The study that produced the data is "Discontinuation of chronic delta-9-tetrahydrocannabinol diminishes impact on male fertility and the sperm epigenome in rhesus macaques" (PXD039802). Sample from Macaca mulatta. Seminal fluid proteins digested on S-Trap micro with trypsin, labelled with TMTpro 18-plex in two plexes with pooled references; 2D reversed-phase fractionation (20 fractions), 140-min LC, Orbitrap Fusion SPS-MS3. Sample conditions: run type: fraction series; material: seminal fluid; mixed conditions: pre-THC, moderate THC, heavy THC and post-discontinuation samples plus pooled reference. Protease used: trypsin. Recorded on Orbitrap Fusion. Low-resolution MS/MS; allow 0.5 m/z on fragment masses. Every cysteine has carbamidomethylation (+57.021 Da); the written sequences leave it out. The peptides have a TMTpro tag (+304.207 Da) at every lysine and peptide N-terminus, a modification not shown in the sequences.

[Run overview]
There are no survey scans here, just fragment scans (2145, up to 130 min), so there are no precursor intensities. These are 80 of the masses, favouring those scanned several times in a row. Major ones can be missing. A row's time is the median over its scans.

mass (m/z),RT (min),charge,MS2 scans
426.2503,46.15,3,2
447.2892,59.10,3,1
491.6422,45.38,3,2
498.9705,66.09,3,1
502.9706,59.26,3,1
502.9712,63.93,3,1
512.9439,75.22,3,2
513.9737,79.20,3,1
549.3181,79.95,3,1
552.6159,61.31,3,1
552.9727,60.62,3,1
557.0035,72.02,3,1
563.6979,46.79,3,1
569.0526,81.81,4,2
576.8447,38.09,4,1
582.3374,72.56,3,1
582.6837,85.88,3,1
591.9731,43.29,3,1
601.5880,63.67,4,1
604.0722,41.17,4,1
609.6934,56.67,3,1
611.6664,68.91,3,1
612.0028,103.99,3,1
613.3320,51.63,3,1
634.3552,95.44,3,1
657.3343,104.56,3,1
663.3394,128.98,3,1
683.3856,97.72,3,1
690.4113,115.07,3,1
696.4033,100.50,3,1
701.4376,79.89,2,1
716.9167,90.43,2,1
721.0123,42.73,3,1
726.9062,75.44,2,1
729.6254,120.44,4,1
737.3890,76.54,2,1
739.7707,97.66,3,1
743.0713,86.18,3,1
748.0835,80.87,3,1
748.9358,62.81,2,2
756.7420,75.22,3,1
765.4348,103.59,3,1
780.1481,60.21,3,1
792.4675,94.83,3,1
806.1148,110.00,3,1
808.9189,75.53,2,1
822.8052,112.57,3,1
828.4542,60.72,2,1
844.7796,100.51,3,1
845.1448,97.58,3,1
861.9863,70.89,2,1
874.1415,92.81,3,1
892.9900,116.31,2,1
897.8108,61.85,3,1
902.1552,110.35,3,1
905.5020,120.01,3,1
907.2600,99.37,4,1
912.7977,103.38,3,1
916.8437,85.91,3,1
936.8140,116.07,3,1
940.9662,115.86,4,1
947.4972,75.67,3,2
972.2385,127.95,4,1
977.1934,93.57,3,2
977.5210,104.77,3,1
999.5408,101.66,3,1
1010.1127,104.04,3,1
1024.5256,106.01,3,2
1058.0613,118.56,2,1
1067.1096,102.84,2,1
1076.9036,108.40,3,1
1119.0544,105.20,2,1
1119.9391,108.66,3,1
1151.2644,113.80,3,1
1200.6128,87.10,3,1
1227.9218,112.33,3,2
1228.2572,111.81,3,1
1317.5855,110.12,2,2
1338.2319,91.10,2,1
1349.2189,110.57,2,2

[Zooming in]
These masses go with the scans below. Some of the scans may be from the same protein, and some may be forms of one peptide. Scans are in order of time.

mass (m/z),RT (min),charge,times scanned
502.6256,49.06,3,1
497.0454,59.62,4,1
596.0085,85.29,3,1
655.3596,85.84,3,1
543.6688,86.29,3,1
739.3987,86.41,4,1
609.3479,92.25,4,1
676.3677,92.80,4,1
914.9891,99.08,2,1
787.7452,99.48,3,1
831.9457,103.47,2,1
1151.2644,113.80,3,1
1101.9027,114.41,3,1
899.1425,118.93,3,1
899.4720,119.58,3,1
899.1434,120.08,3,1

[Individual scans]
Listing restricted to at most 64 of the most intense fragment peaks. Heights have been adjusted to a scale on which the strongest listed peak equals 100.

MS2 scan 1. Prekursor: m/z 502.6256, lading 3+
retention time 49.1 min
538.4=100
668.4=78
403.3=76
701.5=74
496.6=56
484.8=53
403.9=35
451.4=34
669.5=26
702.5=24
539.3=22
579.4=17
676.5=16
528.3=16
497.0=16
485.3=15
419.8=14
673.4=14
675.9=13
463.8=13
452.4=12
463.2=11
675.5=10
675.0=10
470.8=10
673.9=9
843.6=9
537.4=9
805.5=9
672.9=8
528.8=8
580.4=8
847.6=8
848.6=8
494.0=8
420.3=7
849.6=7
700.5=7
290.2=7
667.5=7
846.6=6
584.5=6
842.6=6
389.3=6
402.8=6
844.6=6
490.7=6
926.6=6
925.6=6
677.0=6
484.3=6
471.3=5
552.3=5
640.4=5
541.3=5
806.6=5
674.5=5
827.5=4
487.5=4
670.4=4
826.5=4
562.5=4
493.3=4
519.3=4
First choice: CNLLYSK - 90%
Ion assignments:
mz,ion
538.4,y2
403.3,b4²⁺
701.5,y3
496.6,prec-H2O³⁺
484.8,b5²⁺
451.4,y1
702.5,y3 iso1
539.3,y2 iso1
579.4,b2
528.3,b6²⁺
452.4,y1 iso1
675.5,b3-NH3
805.5,b4
580.4,b2 iso1
806.6,b4 iso1

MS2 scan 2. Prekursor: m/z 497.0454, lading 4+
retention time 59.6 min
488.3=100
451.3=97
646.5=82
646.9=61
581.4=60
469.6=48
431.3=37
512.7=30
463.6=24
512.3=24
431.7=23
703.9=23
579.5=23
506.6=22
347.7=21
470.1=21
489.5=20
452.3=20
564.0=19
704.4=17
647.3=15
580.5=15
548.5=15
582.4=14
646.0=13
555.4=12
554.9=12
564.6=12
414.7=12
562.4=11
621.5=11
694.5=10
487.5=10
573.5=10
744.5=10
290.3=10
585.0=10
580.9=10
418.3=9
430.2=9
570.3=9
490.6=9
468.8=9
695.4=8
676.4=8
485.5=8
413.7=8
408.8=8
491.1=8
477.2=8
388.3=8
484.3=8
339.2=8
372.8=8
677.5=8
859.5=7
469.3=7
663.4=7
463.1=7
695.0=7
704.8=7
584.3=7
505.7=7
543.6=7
First choice: LYYDKDQK - 99%
Ion assignments:
mz,ion
451.3,y1
646.5,b5²⁺
581.4,b2
703.9,b6²⁺
579.5,y2
452.3,y1 iso1
564.0,y4²⁺
582.4,b2 iso1
562.4,y2-NH3
621.5,y5²⁺
694.5,y3
744.5,b3
418.3,b1
430.2,b4²⁺
676.4,y3-H2O
859.5,b4
469.3,y6³⁺

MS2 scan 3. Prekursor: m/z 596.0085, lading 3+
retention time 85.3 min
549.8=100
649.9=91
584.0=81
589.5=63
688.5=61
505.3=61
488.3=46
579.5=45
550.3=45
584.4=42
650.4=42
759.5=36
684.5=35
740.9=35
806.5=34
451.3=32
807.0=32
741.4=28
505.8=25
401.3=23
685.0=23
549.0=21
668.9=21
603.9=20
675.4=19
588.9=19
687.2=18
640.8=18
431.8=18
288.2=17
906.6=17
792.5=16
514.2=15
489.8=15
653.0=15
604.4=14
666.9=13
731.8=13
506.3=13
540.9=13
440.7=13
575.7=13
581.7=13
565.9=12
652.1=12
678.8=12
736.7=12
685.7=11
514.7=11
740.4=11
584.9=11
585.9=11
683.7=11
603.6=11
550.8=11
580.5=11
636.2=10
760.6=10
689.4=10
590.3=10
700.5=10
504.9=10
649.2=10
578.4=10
First choice: SQGTTTFAVTSILR - 99%
Ion assignments:
mz,ion
549.8,b8²⁺
649.9,b10²⁺
589.5,y5
688.5,y6
505.3,b7-H2O²⁺
488.3,y4
759.5,y7
684.5,b11-H2O²⁺
740.9,b12-H2O²⁺
806.5,b13²⁺
401.3,y3
288.2,y2
906.6,y8
760.6,y7 iso1
689.4,y6 iso1

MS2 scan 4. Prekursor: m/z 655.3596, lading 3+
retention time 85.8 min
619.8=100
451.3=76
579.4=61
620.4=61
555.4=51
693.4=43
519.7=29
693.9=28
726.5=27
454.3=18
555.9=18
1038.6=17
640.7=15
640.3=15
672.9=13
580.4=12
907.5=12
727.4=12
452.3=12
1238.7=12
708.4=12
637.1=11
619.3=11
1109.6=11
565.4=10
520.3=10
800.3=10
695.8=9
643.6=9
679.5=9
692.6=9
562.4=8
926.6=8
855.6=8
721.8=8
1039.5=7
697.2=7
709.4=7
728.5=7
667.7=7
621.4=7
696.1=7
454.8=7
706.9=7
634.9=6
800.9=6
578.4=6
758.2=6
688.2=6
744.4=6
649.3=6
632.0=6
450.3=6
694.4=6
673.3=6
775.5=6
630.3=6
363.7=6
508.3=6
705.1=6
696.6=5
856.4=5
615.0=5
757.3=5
First choice: QFQQAMAEFQK - 99%
Ion assignments:
mz,ion
619.8,b8²⁺
451.3,y1
579.4,y2
555.4,b7²⁺
519.7,b6²⁺
726.5,y3
454.3,b5²⁺
1038.6,b6
907.5,b5
727.4,y3 iso1
452.3,y1 iso1
1238.7,b8 or y8-H2O
708.4,b3
1109.6,b7
562.4,b2-H2O or y2-NH3
926.6,y5
855.6,y4
363.7,y3²⁺

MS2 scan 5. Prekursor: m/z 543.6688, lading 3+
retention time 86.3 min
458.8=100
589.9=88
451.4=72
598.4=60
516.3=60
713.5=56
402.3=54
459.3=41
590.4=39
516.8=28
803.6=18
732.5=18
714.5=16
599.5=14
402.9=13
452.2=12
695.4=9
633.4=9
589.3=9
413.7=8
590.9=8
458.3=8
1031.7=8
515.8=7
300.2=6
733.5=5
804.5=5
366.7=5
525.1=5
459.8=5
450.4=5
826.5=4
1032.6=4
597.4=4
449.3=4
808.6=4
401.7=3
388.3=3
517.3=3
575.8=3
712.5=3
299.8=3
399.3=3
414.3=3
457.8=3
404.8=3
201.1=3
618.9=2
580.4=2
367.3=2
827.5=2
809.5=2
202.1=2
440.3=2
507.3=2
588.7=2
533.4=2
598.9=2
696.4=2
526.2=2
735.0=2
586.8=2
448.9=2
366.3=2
First choice: TVGAVALDFK - 99%
Ion assignments:
mz,ion
458.8,b7²⁺
589.9,b9²⁺
451.4,y1
598.4,y2
516.3,b8²⁺
713.5,y3
402.3,b6²⁺
803.6,b6
732.5,b5
714.5,y3 iso1
452.2,y1 iso1
695.4,y3-H2O
633.4,b4
413.7,y4²⁺
1031.7,b8
733.5,b5 iso1
804.5,b6 iso1
366.7,b5²⁺
826.5,y4
1032.6,b8 iso1
449.3,y5²⁺
808.6,y4-H2O
299.8,y2²⁺
827.5,y4 iso1
696.4,y3-H2O iso1

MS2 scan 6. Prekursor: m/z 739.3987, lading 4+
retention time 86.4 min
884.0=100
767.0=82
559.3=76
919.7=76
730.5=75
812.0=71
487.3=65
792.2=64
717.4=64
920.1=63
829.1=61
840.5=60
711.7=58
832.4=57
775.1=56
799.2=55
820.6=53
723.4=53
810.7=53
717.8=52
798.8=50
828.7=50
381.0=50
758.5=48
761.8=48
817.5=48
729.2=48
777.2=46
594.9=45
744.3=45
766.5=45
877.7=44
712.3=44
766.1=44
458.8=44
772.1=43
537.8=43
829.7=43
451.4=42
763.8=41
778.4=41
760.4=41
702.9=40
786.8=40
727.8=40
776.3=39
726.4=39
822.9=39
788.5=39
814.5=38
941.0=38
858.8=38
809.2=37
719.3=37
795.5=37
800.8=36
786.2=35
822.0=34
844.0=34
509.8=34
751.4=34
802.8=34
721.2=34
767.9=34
First choice: DQIGVSGGVASFVCQATGDPKPR - 90%
Ion assignments:
mz,ion
884.0,y13²⁺
767.0,y11²⁺
919.7,y14²⁺
840.5,y12²⁺
817.5,b5
941.0,b16²⁺

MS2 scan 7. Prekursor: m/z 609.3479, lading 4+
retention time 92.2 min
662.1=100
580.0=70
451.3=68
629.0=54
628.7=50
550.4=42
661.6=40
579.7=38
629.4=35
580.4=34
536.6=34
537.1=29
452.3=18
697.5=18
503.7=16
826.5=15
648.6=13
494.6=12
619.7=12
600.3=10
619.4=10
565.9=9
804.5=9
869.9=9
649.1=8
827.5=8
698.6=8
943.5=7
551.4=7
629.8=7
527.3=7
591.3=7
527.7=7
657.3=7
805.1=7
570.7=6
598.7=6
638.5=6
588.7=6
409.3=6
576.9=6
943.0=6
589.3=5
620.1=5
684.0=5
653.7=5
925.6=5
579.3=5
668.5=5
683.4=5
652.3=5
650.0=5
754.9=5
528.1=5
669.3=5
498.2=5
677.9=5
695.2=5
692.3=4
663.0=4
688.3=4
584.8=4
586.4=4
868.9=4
First choice: RLDGIDHNPWVEFVK with an M+1 precursor - 98%
Ion assignments:
mz,ion
662.1,y8²⁺ or b9²⁺
580.0,b12³⁺
451.3,y1
629.0,b13³⁺
550.4,y2
452.3,y1 iso1
697.5,y3
503.7,b10³⁺
826.5,y4
804.5,b11²⁺
827.5,y4 iso1
698.6,y3 iso1
551.4,y2 iso1
925.6,y5

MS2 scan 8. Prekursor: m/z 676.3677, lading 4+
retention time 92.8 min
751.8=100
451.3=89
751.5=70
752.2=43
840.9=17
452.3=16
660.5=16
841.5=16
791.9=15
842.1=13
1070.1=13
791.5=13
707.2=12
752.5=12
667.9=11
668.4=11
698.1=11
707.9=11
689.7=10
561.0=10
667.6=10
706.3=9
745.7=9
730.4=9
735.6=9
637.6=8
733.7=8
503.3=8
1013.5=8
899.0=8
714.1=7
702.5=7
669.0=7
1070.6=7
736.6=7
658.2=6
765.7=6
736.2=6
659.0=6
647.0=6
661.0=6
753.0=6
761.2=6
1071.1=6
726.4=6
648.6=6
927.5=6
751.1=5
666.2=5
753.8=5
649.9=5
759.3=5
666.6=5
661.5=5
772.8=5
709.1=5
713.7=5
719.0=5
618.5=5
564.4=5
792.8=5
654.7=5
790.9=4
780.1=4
First choice: VFFVHEGYQGLVDGGDNIK - 70%
Ion assignments:
mz,ion
451.3,y1
840.9,b12²⁺
452.3,y1 iso1
660.5,y3-H2O
1070.1,b17²⁺
791.5,b11²⁺
561.0,b7²⁺
706.3,b9²⁺
564.4,y2

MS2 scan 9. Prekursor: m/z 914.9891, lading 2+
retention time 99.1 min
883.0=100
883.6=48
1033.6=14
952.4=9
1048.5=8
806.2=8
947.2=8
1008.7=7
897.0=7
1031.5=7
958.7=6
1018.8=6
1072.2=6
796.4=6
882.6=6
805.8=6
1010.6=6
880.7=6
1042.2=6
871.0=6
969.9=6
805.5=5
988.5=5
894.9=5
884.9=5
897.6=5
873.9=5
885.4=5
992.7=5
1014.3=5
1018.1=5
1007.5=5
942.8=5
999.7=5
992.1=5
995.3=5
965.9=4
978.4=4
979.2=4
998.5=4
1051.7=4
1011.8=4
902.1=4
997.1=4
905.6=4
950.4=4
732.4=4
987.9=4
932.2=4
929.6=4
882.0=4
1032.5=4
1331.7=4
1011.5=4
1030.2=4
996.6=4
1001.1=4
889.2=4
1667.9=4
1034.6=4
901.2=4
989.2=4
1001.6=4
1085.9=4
First choice: TQM[+15.9949]DGMSFLPILR - 60%
Ion assignments:
mz,ion
1033.6,y9
796.4,b4
1331.7,b9
1034.6,y9 iso1

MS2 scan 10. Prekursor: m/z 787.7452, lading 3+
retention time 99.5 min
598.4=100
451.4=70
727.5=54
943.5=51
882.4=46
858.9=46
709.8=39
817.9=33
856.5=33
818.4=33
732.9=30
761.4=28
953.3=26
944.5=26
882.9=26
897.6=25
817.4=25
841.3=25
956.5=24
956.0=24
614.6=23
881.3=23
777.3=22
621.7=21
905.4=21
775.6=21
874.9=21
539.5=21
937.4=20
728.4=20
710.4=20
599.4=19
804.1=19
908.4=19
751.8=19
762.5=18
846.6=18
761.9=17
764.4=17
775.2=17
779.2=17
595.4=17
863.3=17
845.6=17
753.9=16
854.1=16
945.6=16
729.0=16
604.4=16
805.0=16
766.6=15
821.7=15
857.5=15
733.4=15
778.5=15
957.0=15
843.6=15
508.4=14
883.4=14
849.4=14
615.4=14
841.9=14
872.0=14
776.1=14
First choice: FQEFSPNYM[+15.9949]GLEFK - 99%
Ion assignments:
mz,ion
598.4,y2
451.4,y1
727.5,y3
943.5,b5
882.4,b12²⁺
709.8,y9²⁺
817.9,b11²⁺
856.5,b4
732.9,b9²⁺
761.4,b10²⁺
944.5,b5 iso1
897.6,y5
728.4,y3 iso1
599.4,y2 iso1
604.4,y7²⁺
857.5,b4 iso1

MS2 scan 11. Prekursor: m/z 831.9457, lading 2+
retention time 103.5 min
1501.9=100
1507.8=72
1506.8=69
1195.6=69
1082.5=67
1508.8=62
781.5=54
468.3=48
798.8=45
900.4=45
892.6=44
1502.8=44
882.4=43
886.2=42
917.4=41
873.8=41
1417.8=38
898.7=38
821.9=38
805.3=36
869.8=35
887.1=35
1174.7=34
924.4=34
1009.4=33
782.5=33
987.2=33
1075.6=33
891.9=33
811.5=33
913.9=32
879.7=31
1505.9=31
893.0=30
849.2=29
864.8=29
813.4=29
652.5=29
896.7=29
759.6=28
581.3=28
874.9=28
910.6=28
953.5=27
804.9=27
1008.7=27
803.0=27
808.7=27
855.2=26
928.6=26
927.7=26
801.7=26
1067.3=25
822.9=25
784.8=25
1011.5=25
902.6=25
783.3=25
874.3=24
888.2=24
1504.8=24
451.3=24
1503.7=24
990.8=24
First choice: YLAEFFVNEAR - 99%
Ion assignments:
mz,ion
1195.6,y10
1082.5,y9
781.5,b4
468.3,b1
882.4,y7
1417.8,b9
1174.7,b7
782.5,b4 iso1
1075.6,b6
652.5,b3
581.3,b2
928.6,b5
1011.5,y8

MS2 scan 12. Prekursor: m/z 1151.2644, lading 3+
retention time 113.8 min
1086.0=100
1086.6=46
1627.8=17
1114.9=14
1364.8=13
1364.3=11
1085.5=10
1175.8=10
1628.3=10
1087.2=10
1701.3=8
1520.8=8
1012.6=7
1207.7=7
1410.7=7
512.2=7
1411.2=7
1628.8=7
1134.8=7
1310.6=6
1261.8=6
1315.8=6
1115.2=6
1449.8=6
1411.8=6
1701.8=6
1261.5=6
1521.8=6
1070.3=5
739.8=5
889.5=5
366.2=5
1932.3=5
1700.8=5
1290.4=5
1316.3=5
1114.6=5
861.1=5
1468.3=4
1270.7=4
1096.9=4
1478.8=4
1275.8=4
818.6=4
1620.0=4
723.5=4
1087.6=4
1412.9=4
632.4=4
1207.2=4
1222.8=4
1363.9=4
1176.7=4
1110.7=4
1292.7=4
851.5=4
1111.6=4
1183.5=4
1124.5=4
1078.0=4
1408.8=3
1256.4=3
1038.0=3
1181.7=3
First choice: LVN[+0.9840]SVAGCADDALAGLVACNPNLQLLQGHR - 85%
Ion assignments:
mz,ion
1175.8,y10
1520.8,y13
1410.7,y27²⁺
1449.8,y12
1701.8,b15-H2O
1521.8,y13 iso1
889.5,b6
1468.3,y28²⁺
1478.8,b12
818.6,b5
1620.0,y14
723.5,y6
632.4,b3
1176.7,y10 iso1
1292.7,b10

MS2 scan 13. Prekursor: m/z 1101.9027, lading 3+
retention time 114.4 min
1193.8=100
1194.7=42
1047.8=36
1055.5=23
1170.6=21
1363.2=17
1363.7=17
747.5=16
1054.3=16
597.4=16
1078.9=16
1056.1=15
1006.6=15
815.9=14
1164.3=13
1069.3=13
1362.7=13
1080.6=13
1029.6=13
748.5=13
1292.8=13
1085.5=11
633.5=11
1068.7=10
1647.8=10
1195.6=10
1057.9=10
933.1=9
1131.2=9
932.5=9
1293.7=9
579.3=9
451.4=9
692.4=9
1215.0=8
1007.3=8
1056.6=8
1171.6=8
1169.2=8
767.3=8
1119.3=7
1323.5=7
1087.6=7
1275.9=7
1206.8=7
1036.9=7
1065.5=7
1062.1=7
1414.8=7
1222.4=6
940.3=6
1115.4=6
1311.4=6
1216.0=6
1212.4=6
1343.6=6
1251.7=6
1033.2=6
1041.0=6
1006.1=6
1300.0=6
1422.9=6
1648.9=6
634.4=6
First choice: NTLNPYYNESFSFEVPFEQIQK with an M+1 precursor - 50%; NTLNPYYN[+0.9840]ESFSFEVPFEQIQK - 15%; N[+0.9840]TLNPYYNESFSFEVPFEQIQK - 5%; NTLN[+0.9840]PYYNESFSFEVPFEQIQK - 5%
Ion assignments (top candidate):
mz,ion
1193.8,y7
1194.7,y7 iso1
1055.5,b15²⁺
1170.6,b7
747.5,b4
597.4,y7²⁺
1362.7,b20²⁺
1292.8,y8
633.5,b3
1647.8,b11
932.5,b13-H2O²⁺ or y5-NH3
1293.7,y8 iso1
579.3,y2
451.4,y1
692.4,y3
1171.6,b7 iso1
1275.9,y8-NH3
1006.1,b14²⁺
1648.9,b11 iso1
634.4,b3 iso1

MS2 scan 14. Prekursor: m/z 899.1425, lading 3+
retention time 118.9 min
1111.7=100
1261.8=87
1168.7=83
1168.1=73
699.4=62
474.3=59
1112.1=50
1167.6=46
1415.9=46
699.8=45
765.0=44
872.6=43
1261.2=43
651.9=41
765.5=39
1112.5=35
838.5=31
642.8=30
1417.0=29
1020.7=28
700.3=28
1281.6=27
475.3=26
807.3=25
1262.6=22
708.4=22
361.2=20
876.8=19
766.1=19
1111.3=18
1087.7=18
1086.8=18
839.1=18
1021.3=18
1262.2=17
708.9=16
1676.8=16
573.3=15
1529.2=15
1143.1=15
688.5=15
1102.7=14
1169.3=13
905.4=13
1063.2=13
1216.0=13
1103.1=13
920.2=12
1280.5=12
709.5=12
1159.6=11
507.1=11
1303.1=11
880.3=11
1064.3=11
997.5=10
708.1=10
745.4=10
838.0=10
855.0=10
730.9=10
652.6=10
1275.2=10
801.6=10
First choice: AQALLADVDTLLFDCDGVLWR - 99%
Ion assignments:
mz,ion
1111.7,b18²⁺
1168.1,b19²⁺
699.4,b11-H2O²⁺
474.3,y3
1167.6,y9
1415.9,b11
765.0,b12²⁺
872.6,b6
1261.2,b20²⁺
651.9,b10²⁺
838.5,b13²⁺
1417.0,b11 iso1
475.3,y3 iso1
708.4,b11²⁺
361.2,y2
1087.7,y19-H2O²⁺
1086.8,b8
573.3,y4
688.5,b4
1102.7,b18-H2O²⁺
905.4,y7
745.4,y6
855.0,y14²⁺
801.6,b5

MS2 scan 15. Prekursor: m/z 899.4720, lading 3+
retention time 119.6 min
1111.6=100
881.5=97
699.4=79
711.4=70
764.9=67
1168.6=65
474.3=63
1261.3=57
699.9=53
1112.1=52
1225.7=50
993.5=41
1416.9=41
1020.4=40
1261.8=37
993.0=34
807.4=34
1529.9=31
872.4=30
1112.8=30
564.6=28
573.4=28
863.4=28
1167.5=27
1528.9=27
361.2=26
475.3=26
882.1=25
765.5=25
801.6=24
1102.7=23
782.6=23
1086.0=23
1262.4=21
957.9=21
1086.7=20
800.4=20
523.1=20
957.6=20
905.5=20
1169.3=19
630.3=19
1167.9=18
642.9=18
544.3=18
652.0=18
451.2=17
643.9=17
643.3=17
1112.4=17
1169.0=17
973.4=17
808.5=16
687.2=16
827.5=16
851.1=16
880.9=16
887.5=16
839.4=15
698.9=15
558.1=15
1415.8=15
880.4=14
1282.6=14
First choice: AQALLADVDTLLFDCDGVLWR with an M+1 precursor - 75%
Ion assignments:
mz,ion
1111.6,b18²⁺
699.4,b11-H2O²⁺
764.9,b12²⁺
1168.6,b19²⁺
474.3,y3
1261.3,b20²⁺
1020.4,y8
1529.9,b12 iso1
872.4,b6
573.4,y4
1167.5,y9
1528.9,b12
361.2,y2
475.3,y3 iso1
801.6,b5
1102.7,b18-H2O²⁺
1086.7,b8
905.5,y7
630.3,y5
642.9,b10-H2O²⁺
652.0,b10²⁺
1415.8,b11

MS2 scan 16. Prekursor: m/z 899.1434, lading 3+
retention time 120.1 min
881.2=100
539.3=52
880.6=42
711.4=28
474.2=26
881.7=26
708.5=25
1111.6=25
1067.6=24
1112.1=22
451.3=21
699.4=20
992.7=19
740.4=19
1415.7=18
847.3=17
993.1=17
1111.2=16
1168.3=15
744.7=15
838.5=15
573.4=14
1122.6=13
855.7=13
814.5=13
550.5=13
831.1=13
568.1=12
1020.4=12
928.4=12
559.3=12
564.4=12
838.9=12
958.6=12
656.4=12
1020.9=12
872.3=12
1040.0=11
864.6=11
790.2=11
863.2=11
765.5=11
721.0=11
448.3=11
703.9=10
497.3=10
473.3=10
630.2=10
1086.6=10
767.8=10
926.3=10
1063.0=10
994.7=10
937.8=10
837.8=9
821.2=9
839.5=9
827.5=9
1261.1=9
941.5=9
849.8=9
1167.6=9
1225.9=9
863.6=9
Same precursor as scan 14. The peaks in common include that scan's b11²⁺, b13²⁺, b18²⁺, b19²⁺, b20²⁺, y3, y4 and y9.
First choice: AQALLADVDTLLFDCDGVLWR - 90%
Ion assignments:
mz,ion
474.2,y3
708.5,b11²⁺
1111.6,b18²⁺
1415.7,b11
1168.3,b19²⁺
838.5,b13²⁺
573.4,y4
1020.4,y8
872.3,b6
630.2,y5
1086.6,b8
1261.1,b20²⁺
1167.6,y9

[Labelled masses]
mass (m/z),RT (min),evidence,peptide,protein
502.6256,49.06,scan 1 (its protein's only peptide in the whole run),CNLLYSK,PRSS27 (rests on one peptide)
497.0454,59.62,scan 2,LYYDKDQK,CA4
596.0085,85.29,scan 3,SQGTTTFAVTSILR,Ig-like domain-containing protein (H9H2V9)
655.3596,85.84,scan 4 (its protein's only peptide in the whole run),QFQQAMAEFQK,TSPAN8 (rests on one peptide)
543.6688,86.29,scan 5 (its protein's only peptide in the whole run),TVGAVALDFK,ASRGL1 (rests on one peptide)
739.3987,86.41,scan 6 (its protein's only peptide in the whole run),DQIGVSGGVASFVCQATGDPKPR,PTPRS (rests on one peptide)
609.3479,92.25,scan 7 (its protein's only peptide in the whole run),RLDGIDHNPWVEFVK with an M+1 precursor,KYAT1 (rests on one peptide)
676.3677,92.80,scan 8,VFFVHEGYQGLVDGGDNIK (uncertain),"PFKM, if the peptide is right"
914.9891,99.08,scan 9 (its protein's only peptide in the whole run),TQM[+15.9949]DGMSFLPILR (uncertain),"GNS, if the peptide is right (rests on one peptide)"
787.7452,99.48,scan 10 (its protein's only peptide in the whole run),FQEFSPNYM[+15.9949]GLEFK,EFNB1 (rests on one peptide)
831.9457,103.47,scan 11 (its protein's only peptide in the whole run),YLAEFFVNEAR,GGH (rests on one peptide)
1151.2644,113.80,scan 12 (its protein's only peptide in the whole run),LVN[+0.9840]SVAGCADDALAGLVACNPNLQLLQGHR,TKFC (rests on one peptide)
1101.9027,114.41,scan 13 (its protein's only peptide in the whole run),NTLNPYYNESFSFEVPFEQIQK with an M+1 precursor (modification uncertain),SYT1 (rests on one peptide)
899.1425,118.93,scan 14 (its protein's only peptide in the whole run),AQALLADVDTLLFDCDGVLWR,PGP (rests on one peptide)
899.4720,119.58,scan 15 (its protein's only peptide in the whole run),AQALLADVDTLLFDCDGVLWR with an M+1 precursor (uncertain),"PGP, if the peptide is right (rests on one peptide)"
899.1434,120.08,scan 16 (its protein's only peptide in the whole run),AQALLADVDTLLFDCDGVLWR,PGP (rests on one peptide)